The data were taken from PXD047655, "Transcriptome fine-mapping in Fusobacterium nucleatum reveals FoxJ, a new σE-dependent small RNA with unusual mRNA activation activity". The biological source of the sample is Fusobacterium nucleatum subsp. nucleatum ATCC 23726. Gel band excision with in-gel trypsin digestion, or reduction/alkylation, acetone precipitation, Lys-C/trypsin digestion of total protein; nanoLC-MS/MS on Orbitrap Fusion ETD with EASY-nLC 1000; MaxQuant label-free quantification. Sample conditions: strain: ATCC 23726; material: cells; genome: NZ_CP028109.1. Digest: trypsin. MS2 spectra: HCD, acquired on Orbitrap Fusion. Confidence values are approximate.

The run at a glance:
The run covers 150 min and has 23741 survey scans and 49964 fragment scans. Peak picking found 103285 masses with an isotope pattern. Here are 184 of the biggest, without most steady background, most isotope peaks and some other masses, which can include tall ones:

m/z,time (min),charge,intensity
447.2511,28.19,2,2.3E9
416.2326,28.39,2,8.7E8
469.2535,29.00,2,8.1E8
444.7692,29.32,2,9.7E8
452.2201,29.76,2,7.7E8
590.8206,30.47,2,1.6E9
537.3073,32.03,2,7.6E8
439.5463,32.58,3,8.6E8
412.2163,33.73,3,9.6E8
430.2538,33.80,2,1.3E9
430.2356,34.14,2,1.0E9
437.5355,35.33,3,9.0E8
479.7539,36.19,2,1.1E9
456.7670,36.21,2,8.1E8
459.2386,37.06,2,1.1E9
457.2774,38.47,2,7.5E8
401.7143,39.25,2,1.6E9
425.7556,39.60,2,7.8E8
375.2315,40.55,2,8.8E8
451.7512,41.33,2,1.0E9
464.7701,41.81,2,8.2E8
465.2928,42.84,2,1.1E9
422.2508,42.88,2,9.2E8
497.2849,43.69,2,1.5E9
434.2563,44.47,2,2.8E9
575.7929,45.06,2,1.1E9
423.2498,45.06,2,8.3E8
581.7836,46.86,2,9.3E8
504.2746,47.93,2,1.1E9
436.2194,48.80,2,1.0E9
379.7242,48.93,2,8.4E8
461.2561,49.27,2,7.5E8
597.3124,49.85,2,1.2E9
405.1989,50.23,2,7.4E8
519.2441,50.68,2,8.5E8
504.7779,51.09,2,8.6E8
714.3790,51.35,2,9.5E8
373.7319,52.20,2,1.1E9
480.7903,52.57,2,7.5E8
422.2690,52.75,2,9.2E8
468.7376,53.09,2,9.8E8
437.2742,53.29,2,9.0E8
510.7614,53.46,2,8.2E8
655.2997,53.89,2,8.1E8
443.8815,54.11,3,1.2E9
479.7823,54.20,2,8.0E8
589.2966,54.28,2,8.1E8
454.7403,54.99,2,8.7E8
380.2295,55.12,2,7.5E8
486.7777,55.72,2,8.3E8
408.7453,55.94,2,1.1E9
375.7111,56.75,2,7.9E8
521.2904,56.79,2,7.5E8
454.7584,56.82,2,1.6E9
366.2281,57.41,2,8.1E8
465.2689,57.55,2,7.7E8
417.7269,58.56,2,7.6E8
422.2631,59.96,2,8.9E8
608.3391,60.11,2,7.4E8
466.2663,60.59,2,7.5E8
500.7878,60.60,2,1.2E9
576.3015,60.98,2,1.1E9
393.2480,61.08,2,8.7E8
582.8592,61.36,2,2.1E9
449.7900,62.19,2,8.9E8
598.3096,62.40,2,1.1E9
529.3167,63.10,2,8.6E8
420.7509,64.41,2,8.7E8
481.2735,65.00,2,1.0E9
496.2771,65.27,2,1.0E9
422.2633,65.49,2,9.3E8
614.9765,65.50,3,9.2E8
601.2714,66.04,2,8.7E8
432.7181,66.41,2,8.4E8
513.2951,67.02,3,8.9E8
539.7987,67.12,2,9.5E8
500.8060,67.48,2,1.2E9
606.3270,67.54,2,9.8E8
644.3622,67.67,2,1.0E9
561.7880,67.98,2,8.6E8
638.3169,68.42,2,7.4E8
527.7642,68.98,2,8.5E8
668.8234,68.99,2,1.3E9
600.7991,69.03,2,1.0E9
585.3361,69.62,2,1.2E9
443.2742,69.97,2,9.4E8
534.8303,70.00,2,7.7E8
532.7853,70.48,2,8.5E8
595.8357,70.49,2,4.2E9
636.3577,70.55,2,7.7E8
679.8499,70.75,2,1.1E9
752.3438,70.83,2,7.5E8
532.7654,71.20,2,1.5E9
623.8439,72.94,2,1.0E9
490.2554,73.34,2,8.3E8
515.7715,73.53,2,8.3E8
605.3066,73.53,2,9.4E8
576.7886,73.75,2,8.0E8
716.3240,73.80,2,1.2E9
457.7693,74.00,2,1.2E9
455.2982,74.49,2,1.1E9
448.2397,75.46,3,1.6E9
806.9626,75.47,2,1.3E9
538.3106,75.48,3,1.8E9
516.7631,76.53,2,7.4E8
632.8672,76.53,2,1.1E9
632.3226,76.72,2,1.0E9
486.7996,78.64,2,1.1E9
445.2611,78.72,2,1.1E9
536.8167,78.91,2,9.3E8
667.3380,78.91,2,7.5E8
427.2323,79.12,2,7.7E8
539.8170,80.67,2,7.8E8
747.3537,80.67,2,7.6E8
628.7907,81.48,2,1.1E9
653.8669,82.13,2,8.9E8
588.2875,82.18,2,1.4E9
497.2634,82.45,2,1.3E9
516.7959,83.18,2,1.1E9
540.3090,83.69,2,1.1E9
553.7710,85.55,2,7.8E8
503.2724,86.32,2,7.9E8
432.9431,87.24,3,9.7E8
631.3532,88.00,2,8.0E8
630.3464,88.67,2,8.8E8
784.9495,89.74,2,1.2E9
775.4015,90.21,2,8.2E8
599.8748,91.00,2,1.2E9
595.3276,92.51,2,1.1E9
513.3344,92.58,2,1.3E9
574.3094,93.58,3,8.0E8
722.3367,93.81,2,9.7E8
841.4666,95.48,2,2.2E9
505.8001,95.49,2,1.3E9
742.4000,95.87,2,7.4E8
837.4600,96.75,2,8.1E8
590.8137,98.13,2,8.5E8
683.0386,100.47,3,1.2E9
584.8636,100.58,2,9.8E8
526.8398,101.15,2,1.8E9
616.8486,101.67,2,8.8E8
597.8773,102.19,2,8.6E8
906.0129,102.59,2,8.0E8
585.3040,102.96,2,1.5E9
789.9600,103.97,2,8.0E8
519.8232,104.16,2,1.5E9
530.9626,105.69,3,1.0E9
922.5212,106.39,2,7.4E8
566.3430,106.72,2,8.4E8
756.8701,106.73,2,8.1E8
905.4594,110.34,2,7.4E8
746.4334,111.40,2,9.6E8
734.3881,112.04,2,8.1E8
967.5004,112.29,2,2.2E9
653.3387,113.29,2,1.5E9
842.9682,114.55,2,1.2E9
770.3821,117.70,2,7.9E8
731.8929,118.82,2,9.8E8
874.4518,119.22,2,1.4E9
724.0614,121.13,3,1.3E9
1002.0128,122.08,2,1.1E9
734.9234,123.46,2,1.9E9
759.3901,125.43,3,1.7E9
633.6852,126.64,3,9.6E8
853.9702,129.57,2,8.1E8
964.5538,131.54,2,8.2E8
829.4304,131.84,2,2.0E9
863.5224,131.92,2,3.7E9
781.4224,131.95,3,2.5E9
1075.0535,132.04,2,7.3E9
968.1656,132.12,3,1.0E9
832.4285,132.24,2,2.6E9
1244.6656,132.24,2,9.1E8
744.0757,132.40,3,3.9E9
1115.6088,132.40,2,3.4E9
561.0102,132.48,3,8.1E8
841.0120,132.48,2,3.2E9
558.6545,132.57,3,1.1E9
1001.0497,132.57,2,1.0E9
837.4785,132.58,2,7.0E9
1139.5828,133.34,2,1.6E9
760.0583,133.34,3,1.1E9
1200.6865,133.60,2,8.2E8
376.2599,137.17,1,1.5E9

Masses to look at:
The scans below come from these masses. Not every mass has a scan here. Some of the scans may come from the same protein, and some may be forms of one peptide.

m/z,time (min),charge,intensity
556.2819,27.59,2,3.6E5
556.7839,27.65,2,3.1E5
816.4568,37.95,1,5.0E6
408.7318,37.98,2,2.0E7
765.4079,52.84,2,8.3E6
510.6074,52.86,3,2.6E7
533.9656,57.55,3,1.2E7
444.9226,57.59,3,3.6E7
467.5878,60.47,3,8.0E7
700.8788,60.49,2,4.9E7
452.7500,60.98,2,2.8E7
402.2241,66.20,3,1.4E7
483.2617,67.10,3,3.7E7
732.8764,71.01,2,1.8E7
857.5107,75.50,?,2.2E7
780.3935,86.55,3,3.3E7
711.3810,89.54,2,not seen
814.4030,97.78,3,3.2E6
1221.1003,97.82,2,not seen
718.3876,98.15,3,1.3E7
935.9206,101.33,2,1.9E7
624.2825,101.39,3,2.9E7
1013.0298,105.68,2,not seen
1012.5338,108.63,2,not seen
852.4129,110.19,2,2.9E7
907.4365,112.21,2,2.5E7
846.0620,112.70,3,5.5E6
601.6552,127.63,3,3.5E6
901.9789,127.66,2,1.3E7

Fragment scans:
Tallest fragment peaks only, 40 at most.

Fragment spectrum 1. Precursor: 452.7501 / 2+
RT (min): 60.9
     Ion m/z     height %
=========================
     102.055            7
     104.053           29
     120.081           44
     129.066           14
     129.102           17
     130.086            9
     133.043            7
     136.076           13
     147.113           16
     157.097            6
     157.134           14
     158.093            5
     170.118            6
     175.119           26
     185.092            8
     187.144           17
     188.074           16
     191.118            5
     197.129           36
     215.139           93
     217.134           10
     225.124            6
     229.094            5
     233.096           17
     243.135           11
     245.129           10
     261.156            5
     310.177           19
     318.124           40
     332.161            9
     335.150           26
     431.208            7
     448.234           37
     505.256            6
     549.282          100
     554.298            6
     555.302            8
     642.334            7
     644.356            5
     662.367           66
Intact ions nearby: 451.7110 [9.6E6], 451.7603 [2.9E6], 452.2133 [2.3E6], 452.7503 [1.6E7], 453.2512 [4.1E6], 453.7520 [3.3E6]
Possible peptides: {"EIITIC[+57.0215]R": "very high, 99%"}
From: Lon protease (lon, Q8RHK0)
Peak annotations: 102.055 -> a1, 133.043 -> imm C(cam), 158.093 -> y1-NH3, 175.119 -> y1, 215.139 -> a2, 225.124 -> b2-H2O, 243.135 -> b2, 318.124 -> y2-NH3, 335.150 -> y2, 431.208 -> y3-NH3, 448.234 -> y3, 549.282 -> y4, 644.356 -> y5-H2O, 662.367 -> y5

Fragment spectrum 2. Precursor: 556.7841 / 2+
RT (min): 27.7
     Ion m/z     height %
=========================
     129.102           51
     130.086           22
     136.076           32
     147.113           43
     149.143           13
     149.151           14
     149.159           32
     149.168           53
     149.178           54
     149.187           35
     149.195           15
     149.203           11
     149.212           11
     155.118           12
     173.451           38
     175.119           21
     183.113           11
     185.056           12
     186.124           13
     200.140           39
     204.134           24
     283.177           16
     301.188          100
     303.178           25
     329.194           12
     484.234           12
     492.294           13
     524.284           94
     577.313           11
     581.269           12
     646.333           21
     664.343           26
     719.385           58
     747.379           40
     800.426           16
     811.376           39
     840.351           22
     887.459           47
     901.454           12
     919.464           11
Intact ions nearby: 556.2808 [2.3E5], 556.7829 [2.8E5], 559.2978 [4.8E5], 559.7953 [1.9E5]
Possible peptides: {"RTYVGSM[+15.9949]PGK at M+1": "very high, 99%"}
From: Lon protease (lon, Q8RHK0)
Peak annotations: 129.102 -> y1-H2O, 130.086 -> y1-NH3, 136.076 -> imm Y, 147.113 -> y1, 186.124 -> y2-H2O, 204.134 -> y2, 283.177 -> y3-H2O, 301.188 -> y3, 524.284 -> prec-CH4SO²⁺, 577.313 -> b5, 646.333 -> b6-H2O, 664.343 -> b6, 747.379 -> b7-CH4SO, 811.376 -> b7, 901.454 -> b9-CH4SO

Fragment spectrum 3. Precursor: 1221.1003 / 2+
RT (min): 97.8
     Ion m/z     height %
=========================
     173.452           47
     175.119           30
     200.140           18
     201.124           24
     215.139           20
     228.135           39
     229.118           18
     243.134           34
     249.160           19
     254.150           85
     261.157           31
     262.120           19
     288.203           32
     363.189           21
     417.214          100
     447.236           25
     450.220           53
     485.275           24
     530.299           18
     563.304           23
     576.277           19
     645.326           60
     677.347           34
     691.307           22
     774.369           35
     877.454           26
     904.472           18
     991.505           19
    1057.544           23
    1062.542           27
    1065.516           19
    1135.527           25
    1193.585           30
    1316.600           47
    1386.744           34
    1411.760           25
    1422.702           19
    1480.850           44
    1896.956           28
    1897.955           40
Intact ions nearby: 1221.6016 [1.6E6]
Possible peptides: {"KIEDYSNGLDIMASNLNISSEK": "high, 90%"}
From: Lon protease (lon, Q8RHK0)
Peak annotations: 363.189 -> y3, 450.220 -> y4, 563.304 -> y5, 645.326 -> y12-NH3²⁺, 677.347 -> y6, 904.472 -> y8, 991.505 -> y9, 1062.542 -> y10, 1135.527 -> b10, 1193.585 -> y11

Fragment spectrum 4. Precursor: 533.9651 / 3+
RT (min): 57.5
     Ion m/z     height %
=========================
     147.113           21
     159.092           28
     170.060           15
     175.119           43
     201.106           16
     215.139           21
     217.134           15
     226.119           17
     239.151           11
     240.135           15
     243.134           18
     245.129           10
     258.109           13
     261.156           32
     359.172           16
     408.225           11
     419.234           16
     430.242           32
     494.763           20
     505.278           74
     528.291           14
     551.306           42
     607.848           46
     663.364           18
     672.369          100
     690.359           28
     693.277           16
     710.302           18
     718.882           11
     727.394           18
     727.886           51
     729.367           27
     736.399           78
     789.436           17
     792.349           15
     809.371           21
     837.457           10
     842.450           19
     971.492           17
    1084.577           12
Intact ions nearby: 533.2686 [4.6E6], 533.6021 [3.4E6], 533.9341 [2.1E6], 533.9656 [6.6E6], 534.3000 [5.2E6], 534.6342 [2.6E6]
Possible peptides: {"KQEILEISNVRDR": "very high, 99%"}
From: Lon protease (lon, Q8RHK0)
Peak annotations: 175.119 -> y1, 215.139 -> internal EI-CO, 239.151 -> b2-H2O, 240.135 -> b2-NH3, 243.134 -> internal EI, 258.109 -> internal QE, 430.242 -> y7²⁺, 494.763 -> y8²⁺, 528.291 -> b9²⁺, 551.306 -> y9²⁺, 607.848 -> y10²⁺, 663.364 -> y11-H2O²⁺, 672.369 -> y11²⁺, 727.394 -> y12-H2O²⁺, 727.886 -> y12-NH3²⁺, 729.367 -> y6-NH3, 736.399 -> y12²⁺, 842.450 -> y7-NH3, 971.492 -> y8-NH3, 1084.577 -> y9-NH3

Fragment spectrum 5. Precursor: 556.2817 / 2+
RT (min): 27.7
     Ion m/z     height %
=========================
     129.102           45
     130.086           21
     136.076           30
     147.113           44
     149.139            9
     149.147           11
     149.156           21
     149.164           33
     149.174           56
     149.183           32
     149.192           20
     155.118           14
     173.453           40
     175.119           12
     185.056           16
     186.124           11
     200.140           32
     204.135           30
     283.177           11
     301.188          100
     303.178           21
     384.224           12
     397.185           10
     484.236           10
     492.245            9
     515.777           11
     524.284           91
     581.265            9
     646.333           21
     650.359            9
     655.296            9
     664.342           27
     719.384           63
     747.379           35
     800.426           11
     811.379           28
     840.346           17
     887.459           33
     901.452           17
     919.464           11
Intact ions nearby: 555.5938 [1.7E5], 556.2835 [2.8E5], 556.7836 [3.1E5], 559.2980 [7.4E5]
Possible peptides: {"RTYVGSM[+15.9949]PGK": "high, 90%"}
From: Lon protease (lon, Q8RHK0)
Peak annotations: 129.102 -> y1-H2O, 130.086 -> y1-NH3, 136.076 -> imm Y, 147.113 -> y1, 186.124 -> y2-H2O, 204.135 -> y2, 283.177 -> y3-H2O, 301.188 -> y3, 384.224 -> y4-CH4SO, 397.185 -> b7-H2O²⁺, 524.284 -> prec-CH4SO²⁺, 646.333 -> b6-H2O, 664.342 -> b6, 747.379 -> b7-CH4SO, 811.379 -> b7, 901.452 -> b9-CH4SO

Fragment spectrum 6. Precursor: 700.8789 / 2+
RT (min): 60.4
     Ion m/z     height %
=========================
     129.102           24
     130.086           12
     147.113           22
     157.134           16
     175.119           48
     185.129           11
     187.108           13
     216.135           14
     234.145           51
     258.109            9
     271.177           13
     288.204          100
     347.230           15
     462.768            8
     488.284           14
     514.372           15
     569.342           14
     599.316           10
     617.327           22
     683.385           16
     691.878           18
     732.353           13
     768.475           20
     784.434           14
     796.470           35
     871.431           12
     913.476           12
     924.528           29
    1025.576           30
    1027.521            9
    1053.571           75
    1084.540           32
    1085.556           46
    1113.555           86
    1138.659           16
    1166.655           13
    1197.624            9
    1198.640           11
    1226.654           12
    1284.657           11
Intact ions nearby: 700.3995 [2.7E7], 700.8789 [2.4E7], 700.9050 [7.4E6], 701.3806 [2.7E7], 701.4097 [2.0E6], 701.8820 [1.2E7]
Possible peptides: {"VSLGGVRDEAEIR": "very high, 99%"}
From: Lon protease (lon, Q8RHK0)
Peak annotations: 175.119 -> y1, 187.108 -> b2, 271.177 -> y2-NH3, 288.204 -> y2, 488.284 -> y4, 599.316 -> y5-H2O, 617.327 -> y5, 691.878 -> prec-H2O²⁺, 732.353 -> y6, 784.434 -> b8, 871.431 -> y7-NH3, 913.476 -> b9, 1027.521 -> y9-NH3, 1084.540 -> y10-NH3, 1085.556 -> a11, 1113.555 -> b11, 1197.624 -> y11-NH3, 1284.657 -> y12-NH3
Further peaks fit a co-eluting peptide: AIIRDGGIQELSK (2+, m/z 700.40): 147.113 -> y1, 185.129 -> b2, 234.145 -> y2, 347.230 -> y3, 569.342 -> b5, 683.385 -> b7, 796.470 -> b8, 924.528 -> b9, 1053.571 -> b10, 1166.655 -> b11

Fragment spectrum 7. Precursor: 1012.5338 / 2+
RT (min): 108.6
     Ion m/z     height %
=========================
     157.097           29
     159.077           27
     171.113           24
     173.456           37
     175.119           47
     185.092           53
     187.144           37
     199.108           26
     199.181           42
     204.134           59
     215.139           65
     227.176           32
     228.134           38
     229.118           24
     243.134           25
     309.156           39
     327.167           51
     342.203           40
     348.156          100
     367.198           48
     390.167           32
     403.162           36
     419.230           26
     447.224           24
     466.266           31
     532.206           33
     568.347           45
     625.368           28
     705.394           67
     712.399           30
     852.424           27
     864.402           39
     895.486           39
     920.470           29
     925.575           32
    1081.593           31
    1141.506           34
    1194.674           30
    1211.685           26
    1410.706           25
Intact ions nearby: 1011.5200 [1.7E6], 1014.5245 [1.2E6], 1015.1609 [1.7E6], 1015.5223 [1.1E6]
Possible peptides: {"LNPSMNGVILC[+57.0215]LSGPPGIGK": "high, 90%"}
From: Lon protease (lon, Q8RHK0)
Peak annotations: 204.134 -> y2, 228.134 -> b2, 568.347 -> y6, 625.368 -> y7, 712.399 -> y8, 1211.685 -> y12

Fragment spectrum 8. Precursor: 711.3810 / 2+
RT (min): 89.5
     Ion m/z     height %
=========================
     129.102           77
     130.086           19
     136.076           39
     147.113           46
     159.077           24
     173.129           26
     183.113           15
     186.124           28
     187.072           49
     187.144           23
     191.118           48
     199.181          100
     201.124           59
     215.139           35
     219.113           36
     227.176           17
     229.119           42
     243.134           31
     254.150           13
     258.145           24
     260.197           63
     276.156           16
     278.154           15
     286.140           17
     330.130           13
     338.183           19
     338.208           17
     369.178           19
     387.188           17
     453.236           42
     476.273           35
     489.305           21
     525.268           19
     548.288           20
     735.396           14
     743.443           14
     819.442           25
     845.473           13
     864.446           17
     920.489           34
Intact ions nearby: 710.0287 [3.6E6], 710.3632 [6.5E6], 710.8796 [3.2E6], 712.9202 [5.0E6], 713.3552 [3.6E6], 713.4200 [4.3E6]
Possible peptides: {"GEVTLTGTLGNVMK at M+2": "very high, 99%"}
From: Lon protease (lon, Q8RHK0)
Peak annotations: 129.102 -> y1-H2O, 130.086 -> y1-NH3, 147.113 -> y1, 159.077 -> a2, 187.072 -> b2, 258.145 -> a3, 278.154 -> y2, 286.140 -> b3, 369.178 -> b4-H2O, 387.188 -> b4, 548.288 -> y5, 819.442 -> y8, 920.489 -> y9

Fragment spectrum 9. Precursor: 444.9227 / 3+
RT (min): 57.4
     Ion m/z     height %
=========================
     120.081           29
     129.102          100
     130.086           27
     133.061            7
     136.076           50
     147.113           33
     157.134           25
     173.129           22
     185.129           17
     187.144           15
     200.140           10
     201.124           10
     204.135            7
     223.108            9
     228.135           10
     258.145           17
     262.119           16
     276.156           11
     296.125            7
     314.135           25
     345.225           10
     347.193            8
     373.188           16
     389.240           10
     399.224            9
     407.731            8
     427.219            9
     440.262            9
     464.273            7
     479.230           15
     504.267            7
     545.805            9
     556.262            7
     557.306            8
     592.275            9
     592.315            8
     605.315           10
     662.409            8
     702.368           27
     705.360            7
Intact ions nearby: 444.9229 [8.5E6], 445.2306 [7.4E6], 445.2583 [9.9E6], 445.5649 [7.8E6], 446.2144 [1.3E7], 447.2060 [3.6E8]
Possible peptides: {"KFNLKPTDLEK": "very high, 99%"}
From: Lon protease (lon, Q8RHK0)
Peak annotations: 120.081 -> imm F, 129.102 -> y1-H2O, 130.086 -> y1-NH3, 147.113 -> y1, 258.145 -> y2-H2O, 276.156 -> y2, 296.125 -> internal PTD-H2O, 314.135 -> internal PTD, 373.188 -> b3-NH3, 389.240 -> y3, 427.219 -> internal PTDL, 504.267 -> y4, 556.262 -> internal PTDLE, 605.315 -> y5, 702.368 -> y6

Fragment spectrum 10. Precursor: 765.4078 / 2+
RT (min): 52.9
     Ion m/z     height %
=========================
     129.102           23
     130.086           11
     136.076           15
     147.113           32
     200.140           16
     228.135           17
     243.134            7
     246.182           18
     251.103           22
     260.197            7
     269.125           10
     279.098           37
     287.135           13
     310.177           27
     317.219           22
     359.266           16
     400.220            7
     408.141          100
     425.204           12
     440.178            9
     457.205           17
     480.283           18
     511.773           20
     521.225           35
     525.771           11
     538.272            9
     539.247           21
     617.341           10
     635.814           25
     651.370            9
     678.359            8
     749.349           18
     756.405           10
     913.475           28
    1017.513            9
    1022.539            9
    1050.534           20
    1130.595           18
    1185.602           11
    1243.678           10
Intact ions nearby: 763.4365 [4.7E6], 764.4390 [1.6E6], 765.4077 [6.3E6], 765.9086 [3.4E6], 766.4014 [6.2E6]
Possible peptides: {"ASQILERDHYGLK": "very high, 99%"}
From: Lon protease (lon, Q8RHK0)
Peak annotations: 129.102 -> y1-H2O, 130.086 -> y1-NH3, 136.076 -> imm Y, 147.113 -> y1, 260.197 -> y2, 269.125 -> b3-H2O, 287.135 -> b3, 317.219 -> y3, 400.220 -> b4, 480.283 -> y4, 525.771 -> b9²⁺, 617.341 -> y5, 635.814 -> b11²⁺, 756.405 -> prec-H2O²⁺, 913.475 -> b8, 1017.513 -> y8, 1022.539 -> a9, 1050.534 -> b9, 1130.595 -> y9, 1243.678 -> y10

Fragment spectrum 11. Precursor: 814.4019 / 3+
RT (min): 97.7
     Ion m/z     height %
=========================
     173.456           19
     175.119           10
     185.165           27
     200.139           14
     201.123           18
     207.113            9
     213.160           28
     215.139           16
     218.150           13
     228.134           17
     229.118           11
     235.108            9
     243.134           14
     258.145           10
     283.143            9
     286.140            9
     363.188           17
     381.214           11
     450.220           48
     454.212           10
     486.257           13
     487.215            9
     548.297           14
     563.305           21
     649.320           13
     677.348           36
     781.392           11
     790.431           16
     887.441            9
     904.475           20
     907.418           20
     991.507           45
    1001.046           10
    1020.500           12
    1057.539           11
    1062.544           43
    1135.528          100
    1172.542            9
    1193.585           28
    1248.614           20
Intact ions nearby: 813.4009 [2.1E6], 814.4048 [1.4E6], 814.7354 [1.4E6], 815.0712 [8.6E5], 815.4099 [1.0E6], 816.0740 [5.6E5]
Same neutral mass as scan 3, at another charge and at about the same time. The peaks in common include scan 3's y3, y4, y5, y6, y8, y9, y10 and y11.
Possible peptides: {"KIEDYSNGLDIMASNLNISSEK": "very high, 99%"}
From: Lon protease (lon, Q8RHK0)
Peak annotations: 200.139 -> internal NL-CO, 201.123 -> internal IS, 215.139 -> internal IE-CO, 228.134 -> internal NL, 229.118 -> internal LD, 243.134 -> internal IE, 258.145 -> y2-H2O, 286.140 -> internal GLD, 363.188 -> y3, 450.220 -> y4, 454.212 -> b8²⁺, 486.257 -> b4, 563.305 -> y5, 649.320 -> b5, 677.348 -> y6, 790.431 -> y7, 887.441 -> y8-NH3, 904.475 -> y8, 907.418 -> b8, 991.507 -> y9, 1020.500 -> b9, 1062.544 -> y10, 1135.528 -> b10, 1193.585 -> y11, 1248.614 -> b11

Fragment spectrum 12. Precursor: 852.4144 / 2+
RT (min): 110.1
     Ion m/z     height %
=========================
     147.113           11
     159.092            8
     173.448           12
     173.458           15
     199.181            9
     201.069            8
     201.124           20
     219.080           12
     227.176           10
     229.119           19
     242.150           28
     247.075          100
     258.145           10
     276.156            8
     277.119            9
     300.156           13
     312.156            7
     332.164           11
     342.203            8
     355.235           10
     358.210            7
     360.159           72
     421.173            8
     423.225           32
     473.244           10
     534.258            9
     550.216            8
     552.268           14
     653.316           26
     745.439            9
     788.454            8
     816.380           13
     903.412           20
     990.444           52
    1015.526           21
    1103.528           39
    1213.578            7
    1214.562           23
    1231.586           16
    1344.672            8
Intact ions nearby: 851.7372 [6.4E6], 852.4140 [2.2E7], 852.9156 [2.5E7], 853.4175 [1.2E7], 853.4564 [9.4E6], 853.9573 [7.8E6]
Possible peptides: {"MDILQLSSYTEFEK": "very high, 99%"}
From: Lon protease (lon, Q8RHK0)
Peak annotations: 147.113 -> y1, 199.181 -> internal IL-CO, 201.124 -> internal LS, 219.080 -> a2, 227.176 -> internal IL, 229.119 -> internal DI, 242.150 -> internal LQ, 247.075 -> b2, 258.145 -> y2-H2O, 276.156 -> y2, 277.119 -> internal EF, 332.164 -> a3, 342.203 -> internal DIL, 355.235 -> internal ILQ, 360.159 -> b3, 423.225 -> y3, 473.244 -> b4, 534.258 -> y4-H2O, 552.268 -> y4, 653.316 -> y5, 816.380 -> y6, 903.412 -> y7, 990.444 -> y8, 1103.528 -> y9, 1213.578 -> y10-H2O, 1214.562 -> y10-NH3, 1231.586 -> y10, 1344.672 -> y11

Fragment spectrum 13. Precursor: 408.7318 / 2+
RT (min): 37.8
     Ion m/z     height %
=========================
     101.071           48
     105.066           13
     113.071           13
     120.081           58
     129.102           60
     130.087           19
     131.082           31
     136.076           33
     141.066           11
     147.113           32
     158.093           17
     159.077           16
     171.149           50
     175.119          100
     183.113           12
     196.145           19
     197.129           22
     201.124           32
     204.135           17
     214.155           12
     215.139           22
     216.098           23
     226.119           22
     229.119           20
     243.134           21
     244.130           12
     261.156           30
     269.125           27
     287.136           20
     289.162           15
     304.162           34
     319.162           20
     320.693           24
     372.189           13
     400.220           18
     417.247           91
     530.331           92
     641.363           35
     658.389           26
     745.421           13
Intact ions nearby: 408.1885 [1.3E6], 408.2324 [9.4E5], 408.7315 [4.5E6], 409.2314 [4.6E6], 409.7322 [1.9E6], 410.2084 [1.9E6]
Against scan 10, the neutral mass is about 713.35 Da lighter. Shared peaks include that scan's b3 and b4. Moved by the same mass: scan 10's y8 to 304.162 (y2 here), y9 to 417.247 (y3 here), y10 to 530.331 (y4 here).
Possible peptides: {"ASQILER": "very high, 99%"}
From: Lon protease (lon, Q8RHK0)
Peak annotations: 101.071 -> imm Q, 131.082 -> a2, 141.066 -> b2-H2O, 158.093 -> y1-NH3, 159.077 -> b2, 175.119 -> y1, 215.139 -> internal LE-CO, 216.098 -> internal SQ, 243.134 -> internal LE, 269.125 -> b3-H2O, 287.136 -> b3, 304.162 -> y2, 320.693 -> y5-H2O²⁺, 400.220 -> b4, 417.247 -> y3, 530.331 -> y4, 641.363 -> y5-NH3, 658.389 -> y5, 745.421 -> y6

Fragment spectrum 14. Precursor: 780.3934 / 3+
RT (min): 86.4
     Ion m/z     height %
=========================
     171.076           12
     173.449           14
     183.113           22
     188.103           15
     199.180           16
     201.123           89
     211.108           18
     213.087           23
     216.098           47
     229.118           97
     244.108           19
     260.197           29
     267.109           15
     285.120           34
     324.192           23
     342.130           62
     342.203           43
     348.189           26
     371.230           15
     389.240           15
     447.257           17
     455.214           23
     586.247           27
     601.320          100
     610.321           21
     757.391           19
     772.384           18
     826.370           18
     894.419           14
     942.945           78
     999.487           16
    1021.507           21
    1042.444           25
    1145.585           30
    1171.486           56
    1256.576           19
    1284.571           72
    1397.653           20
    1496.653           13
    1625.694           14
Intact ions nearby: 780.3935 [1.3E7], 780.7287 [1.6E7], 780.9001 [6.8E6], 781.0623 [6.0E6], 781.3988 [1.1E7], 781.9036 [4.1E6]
Possible peptides: {"EVILPEDNRVDTDEIPDELK": "high, 90%"}
From: Lon protease (lon, Q8RHK0)
Peak annotations: 201.123 -> a2, 211.108 -> b2-H2O, 213.087 -> internal PD, 229.118 -> b2, 260.197 -> y2, 324.192 -> b3-H2O, 342.130 -> internal PED, 342.203 -> b3, 371.230 -> y3-H2O, 389.240 -> y3, 455.214 -> internal LPED, 601.320 -> y5, 772.384 -> y13²⁺, 894.419 -> y15²⁺, 942.945 -> y16²⁺, 999.487 -> y17²⁺
Further peaks fit a co-eluting peptide: NTSISTSIFYVNSK (2+, m/z 780.90): 216.098 -> b2, 348.189 -> y3, 447.257 -> y4, 610.321 -> y5, 757.391 -> y6, 1145.585 -> y10

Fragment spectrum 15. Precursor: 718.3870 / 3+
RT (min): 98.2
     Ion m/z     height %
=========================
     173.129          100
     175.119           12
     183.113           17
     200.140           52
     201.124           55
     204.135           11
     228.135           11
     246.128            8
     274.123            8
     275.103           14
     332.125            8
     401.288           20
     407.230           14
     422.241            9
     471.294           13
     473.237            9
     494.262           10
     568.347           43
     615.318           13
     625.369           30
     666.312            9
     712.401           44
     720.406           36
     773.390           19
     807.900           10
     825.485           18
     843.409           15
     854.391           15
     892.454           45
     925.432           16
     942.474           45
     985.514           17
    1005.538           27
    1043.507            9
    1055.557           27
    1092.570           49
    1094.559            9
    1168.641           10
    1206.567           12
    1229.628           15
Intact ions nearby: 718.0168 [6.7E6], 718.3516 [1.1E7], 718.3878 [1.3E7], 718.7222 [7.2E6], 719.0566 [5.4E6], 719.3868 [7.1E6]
Compared with scan 7, this peptide measures about 129.09 Da heavier. Shared peaks include that scan's y2, y6, y7 and y8.
Possible peptides: {"KLNPSMN[+0.9840]GVILC[+57.0215]LSGPPGIGK": "moderate, 75%", "KLN[+0.9840]PSMNGVILC[+57.0215]LSGPPGIGK": "very low, 15%"}
Same sequence; the site is what is uncertain.
From: Lon protease (lon, Q8RHK0)
Peak annotations under the best match: 204.135 -> y2, 228.135 -> internal GIG, 422.241 -> internal PPGIG, 471.294 -> y5, 568.347 -> y6, 625.369 -> y7, 712.401 -> y8, 825.485 -> y9, 843.409 -> b8, 942.474 -> b9, 985.514 -> y10, 1055.557 -> b10, 1168.641 -> b11

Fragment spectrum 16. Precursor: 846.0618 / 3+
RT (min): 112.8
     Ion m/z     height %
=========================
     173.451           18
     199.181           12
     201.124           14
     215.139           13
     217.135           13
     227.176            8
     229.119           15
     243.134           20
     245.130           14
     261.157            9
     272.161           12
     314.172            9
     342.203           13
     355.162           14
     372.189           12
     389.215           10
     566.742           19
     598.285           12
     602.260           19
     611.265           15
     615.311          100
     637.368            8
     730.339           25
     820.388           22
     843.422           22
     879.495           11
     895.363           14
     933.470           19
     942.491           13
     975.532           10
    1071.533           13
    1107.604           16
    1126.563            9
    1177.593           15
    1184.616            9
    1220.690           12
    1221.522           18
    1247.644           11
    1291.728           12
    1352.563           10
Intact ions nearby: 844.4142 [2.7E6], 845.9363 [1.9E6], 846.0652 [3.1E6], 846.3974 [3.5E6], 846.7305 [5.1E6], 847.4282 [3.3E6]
Possible peptides: {"MSNDFKGDPASAMLEVLDPEQNK": "high, 90%"}
From: Lon protease (lon, Q8RHK0)
Peak annotations: 201.124 -> internal EV-CO, 215.139 -> internal LE-CO, 229.119 -> internal EV, 243.134 -> internal LE, 261.157 -> y2, 342.203 -> internal LEV, 355.162 -> internal PEQ, 372.189 -> y3-NH3, 389.215 -> y3, 566.742 -> b11-H2O²⁺, 598.285 -> y5-NH3, 602.260 -> b12-H2O²⁺, 611.265 -> b12²⁺, 615.311 -> y5, 730.339 -> y6, 843.422 -> y7, 895.363 -> b8, 942.491 -> y8, 1071.533 -> y9, 1184.616 -> y10, 1221.522 -> b12, 1352.563 -> b13

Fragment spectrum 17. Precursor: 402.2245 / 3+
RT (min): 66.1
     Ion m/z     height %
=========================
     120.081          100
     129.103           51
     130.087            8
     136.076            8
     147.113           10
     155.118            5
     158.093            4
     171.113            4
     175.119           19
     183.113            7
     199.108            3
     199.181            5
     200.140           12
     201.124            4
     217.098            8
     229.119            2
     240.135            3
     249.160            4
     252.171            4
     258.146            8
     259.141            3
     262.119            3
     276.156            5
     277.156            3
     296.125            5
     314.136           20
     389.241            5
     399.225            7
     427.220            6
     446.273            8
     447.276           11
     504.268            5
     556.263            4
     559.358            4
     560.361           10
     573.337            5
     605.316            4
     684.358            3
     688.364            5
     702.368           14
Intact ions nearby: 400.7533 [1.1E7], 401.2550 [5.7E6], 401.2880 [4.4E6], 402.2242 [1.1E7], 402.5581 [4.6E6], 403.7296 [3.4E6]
Relative to scan 9, the neutral mass is about 128.09 Da lighter. Recurring here: that scan's y1, y2, y3, y4, y5 and y6.
Possible peptides: {"FNLKPTDLEK": "very high, 99%"}
From: Lon protease (lon, Q8RHK0)
Peak annotations: 120.081 -> imm F, 129.103 -> y1-H2O, 130.087 -> y1-NH3, 147.113 -> y1, 171.113 -> internal PT-CO, 199.108 -> internal PT, 201.124 -> internal DL-CO, 229.119 -> internal DL, 258.146 -> y2-H2O, 262.119 -> b2, 276.156 -> y2, 296.125 -> internal PTD-H2O, 314.136 -> internal PTD, 389.241 -> y3, 427.220 -> internal PTDL, 504.268 -> y4, 556.263 -> internal PTDLE, 605.316 -> y5, 702.368 -> y6

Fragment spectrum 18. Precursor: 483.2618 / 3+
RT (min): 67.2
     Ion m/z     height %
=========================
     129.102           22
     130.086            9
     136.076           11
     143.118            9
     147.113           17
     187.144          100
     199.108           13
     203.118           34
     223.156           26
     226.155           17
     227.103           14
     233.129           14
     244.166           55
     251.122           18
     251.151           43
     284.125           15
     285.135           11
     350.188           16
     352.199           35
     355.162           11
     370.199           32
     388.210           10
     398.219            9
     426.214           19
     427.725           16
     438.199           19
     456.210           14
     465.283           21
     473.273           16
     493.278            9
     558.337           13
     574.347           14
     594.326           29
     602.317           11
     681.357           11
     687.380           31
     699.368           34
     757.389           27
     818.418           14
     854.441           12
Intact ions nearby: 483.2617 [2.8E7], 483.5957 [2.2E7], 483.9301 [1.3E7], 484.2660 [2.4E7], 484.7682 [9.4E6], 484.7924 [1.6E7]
Possible peptides: {"TIHLHFPEGATPK": "very high, 99%"}
From: Lon protease (lon, Q8RHK0)
Peak annotations: 129.102 -> y1-H2O, 130.086 -> y1-NH3, 147.113 -> y1, 187.144 -> a2, 226.155 -> y2-H2O, 244.166 -> y2, 284.125 -> internal PEG, 350.188 -> y7²⁺, 352.199 -> b3, 355.162 -> internal PEGA, 388.210 -> internal HLH, 398.219 -> internal LHF, 456.210 -> internal PEGAT, 465.283 -> b4, 473.273 -> y5, 602.317 -> y6, 681.357 -> y7-H2O, 699.368 -> y7

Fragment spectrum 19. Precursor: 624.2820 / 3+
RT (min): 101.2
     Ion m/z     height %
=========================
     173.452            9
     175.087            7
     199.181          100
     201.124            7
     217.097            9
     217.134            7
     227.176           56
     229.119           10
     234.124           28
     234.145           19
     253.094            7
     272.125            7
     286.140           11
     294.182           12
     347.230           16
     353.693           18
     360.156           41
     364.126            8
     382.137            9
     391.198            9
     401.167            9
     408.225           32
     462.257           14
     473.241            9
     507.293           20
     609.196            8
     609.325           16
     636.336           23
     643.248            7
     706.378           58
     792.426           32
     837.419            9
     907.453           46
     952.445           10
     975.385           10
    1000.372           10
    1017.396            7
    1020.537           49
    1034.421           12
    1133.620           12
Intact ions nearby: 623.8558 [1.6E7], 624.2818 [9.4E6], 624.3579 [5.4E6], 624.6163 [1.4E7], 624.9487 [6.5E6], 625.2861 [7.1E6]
Possible peptides: {"NFEDHYIDMPFDLSK": "very high, 99%"}
From: Lon protease (lon, Q8RHK0)
Peak annotations: 234.124 -> a2, 234.145 -> y2, 347.230 -> y3, 353.693 -> y6²⁺, 360.156 -> internal PFD, 364.126 -> internal EDH-H2O, 382.137 -> internal EDH, 462.257 -> y4, 473.241 -> internal PFDL, 609.325 -> y5, 643.248 -> b5, 706.378 -> y6, 837.419 -> y7, 952.445 -> y8, 1017.396 -> b8-NH3, 1034.421 -> b8
Further peaks fit a co-eluting peptide: ILLDGVEVNFK (2+, m/z 623.86): 227.176 -> b2, 294.182 -> y2, 408.225 -> y3, 507.293 -> y4, 636.336 -> y5, 792.426 -> y7, 907.453 -> y8, 1020.537 -> y9, 1133.620 -> y10

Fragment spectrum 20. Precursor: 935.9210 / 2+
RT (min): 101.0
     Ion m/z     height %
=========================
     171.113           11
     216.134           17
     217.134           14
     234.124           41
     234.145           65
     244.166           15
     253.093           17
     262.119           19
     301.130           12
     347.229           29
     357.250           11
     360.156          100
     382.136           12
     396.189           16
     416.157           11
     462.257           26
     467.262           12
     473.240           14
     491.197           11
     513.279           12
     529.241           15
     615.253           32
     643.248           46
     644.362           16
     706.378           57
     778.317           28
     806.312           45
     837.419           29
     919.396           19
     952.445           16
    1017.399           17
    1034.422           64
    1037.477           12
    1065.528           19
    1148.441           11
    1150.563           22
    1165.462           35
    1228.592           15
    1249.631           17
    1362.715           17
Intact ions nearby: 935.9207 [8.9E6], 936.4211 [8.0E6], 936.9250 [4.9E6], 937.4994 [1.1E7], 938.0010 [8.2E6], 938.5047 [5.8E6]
The same neutral mass as scan 19, at another charge and at about the same time. The peaks in common include that scan's b5, b8, y2, y3, y4, y6, y7 and y8.
Possible peptides: {"NFEDHYIDMPFDLSK": "very high, 99%"}
From: Lon protease (lon, Q8RHK0)
Peak annotations: 216.134 -> y2-H2O, 234.124 -> a2, 234.145 -> y2, 253.093 -> internal DH, 262.119 -> b2, 301.130 -> internal HY, 347.229 -> y3, 360.156 -> internal PFD, 382.136 -> internal EDH, 416.157 -> internal DHY, 462.257 -> y4, 473.240 -> internal PFDL, 491.197 -> internal DMPF, 529.241 -> internal DHYI, 615.253 -> a5, 643.248 -> b5, 706.378 -> y6, 778.317 -> a6, 806.312 -> b6, 837.419 -> y7, 919.396 -> b7, 952.445 -> y8, 1017.399 -> b8-NH3, 1034.422 -> b8, 1065.528 -> y9, 1148.441 -> b9-NH3, 1165.462 -> b9, 1228.592 -> y10

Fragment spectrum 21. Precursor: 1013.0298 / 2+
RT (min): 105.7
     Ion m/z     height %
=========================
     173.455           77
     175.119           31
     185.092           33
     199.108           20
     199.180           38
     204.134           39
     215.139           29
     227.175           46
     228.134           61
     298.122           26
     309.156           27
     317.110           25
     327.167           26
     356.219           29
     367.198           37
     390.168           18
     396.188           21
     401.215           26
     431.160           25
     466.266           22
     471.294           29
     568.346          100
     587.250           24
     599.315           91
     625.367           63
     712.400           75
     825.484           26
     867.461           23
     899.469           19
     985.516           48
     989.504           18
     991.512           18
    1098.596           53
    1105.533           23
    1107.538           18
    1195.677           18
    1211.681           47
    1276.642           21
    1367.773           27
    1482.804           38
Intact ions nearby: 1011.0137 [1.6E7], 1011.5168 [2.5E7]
Relative to scan 7, the neutral mass is about 0.99 Da heavier. Shared peaks include scan 7's b2, y2, y6, y7, y8 and y12.
Possible peptides: {"LNPSMN[+0.9840]GVILC[+57.0215]LSGPPGIGK": "very high, 99%"}
From: Lon protease (lon, Q8RHK0)
Peak annotations: 185.092 -> internal PS, 199.180 -> internal IL-CO, 204.134 -> y2, 227.175 -> internal IL, 228.134 -> b2, 309.156 -> internal GPPG, 431.160 -> internal PSMN[+0.9840], 471.294 -> y5, 568.346 -> y6, 587.250 -> internal PSMN[+0.9840]GV, 625.367 -> y7, 712.400 -> y8, 825.484 -> y9, 899.469 -> y18²⁺, 985.516 -> y10, 1098.596 -> y11, 1211.681 -> y12, 1367.773 -> y14, 1482.804 -> y15

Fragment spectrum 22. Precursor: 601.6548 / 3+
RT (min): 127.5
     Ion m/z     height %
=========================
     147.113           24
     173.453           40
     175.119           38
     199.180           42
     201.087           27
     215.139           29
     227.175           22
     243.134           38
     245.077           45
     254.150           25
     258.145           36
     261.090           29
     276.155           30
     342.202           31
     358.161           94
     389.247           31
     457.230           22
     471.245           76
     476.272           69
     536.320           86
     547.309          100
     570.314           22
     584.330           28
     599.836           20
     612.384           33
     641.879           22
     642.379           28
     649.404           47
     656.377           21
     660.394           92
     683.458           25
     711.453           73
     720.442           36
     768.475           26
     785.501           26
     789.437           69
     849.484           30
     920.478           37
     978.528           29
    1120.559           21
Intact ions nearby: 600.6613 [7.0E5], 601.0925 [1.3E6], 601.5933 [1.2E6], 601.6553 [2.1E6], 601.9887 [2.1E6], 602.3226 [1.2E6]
Possible peptides: {"ILDEIVAEMEIASLEK": "very high, 99%"}
From: Lon protease (lon, Q8RHK0)
Peak annotations: 147.113 -> y1, 199.180 -> a2, 201.087 -> internal AE, 215.139 -> internal EI-CO, 227.175 -> b2, 243.134 -> internal EI, 245.077 -> internal DE, 258.145 -> y2-H2O, 261.090 -> internal EM, 276.155 -> y2, 342.202 -> b3, 358.161 -> internal LDE, 457.230 -> internal DEIV, 471.245 -> b4, 476.272 -> y4, 547.309 -> y5, 584.330 -> b5, 642.379 -> y6-H2O, 660.394 -> y6, 789.437 -> y7, 920.478 -> y8, 1120.559 -> y10

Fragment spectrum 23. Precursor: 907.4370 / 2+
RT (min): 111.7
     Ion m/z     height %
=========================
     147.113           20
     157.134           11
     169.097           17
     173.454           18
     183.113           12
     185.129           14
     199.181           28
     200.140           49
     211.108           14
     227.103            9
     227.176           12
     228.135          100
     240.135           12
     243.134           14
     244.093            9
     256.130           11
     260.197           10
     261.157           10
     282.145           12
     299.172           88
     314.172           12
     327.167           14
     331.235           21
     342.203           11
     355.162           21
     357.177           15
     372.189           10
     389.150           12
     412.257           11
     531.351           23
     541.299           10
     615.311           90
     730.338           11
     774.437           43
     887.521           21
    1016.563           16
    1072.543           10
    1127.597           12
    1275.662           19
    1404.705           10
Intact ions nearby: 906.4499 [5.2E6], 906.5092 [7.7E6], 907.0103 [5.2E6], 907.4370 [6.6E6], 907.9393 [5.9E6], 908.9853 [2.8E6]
Against scan 16, the neutral mass is about 722.30 Da lighter. Recurring here: that scan's y2, y5 and y6.
Possible peptides: {"GDPASAMLEVLDPEQNK": "high, 90%"}
From: Lon protease (lon, Q8RHK0)
Peak annotations: 147.113 -> y1, 261.157 -> y2, 372.189 -> y3-NH3, 615.311 -> y5, 730.338 -> y6

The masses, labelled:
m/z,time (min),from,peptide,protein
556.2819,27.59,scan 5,RTYVGSM[+15.9949]PGK,lon
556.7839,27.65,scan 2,RTYVGSM[+15.9949]PGK at M+1,lon
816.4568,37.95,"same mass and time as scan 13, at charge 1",ASQILER,lon
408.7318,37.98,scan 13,ASQILER,lon
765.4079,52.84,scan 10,ASQILERDHYGLK,lon
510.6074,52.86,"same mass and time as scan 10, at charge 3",ASQILERDHYGLK,lon
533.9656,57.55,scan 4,KQEILEISNVRDR,lon
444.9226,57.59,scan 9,KFNLKPTDLEK,lon
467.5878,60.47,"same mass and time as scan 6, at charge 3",VSLGGVRDEAEIR,lon
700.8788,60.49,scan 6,VSLGGVRDEAEIR,lon
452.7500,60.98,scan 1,EIITIC[+57.0215]R,lon
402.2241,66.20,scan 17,FNLKPTDLEK,lon
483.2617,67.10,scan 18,TIHLHFPEGATPK,lon
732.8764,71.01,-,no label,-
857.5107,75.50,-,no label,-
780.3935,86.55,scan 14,EVILPEDNRVDTDEIPDELK,lon
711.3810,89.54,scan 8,GEVTLTGTLGNVMK at M+2,lon
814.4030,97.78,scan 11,KIEDYSNGLDIMASNLNISSEK,lon
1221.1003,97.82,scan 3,KIEDYSNGLDIMASNLNISSEK,lon
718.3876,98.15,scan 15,KLNPSMN[+0.9840]GVILC[+57.0215]LSGPPGIGK (site uncertain),lon
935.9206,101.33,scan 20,NFEDHYIDMPFDLSK,lon
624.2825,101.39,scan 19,NFEDHYIDMPFDLSK,lon
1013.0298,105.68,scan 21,LNPSMN[+0.9840]GVILC[+57.0215]LSGPPGIGK,lon
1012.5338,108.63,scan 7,LNPSMNGVILC[+57.0215]LSGPPGIGK,lon
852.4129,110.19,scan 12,MDILQLSSYTEFEK,lon
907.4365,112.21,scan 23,GDPASAMLEVLDPEQNK,lon
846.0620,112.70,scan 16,MSNDFKGDPASAMLEVLDPEQNK,lon
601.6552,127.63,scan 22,ILDEIVAEMEIASLEK,lon
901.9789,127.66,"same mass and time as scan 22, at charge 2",ILDEIVAEMEIASLEK,lon

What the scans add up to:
- Scans 1, 2, 3, 4, 5, 6, 7, 8, 9, 10, 11, 12, 13, 14, 15, 16, 17, 18, 19, 20, 21, 22 and 23: 19 peptides of Lon protease (lon, Q8RHK0). These scans cover residues 152-186, 190-205, 309-321, 335-355, 373-385, 389-398, 421-458, 479-492, 541-547, 560-570, 616-629, 658-670 and 728-747 of its 768 residues.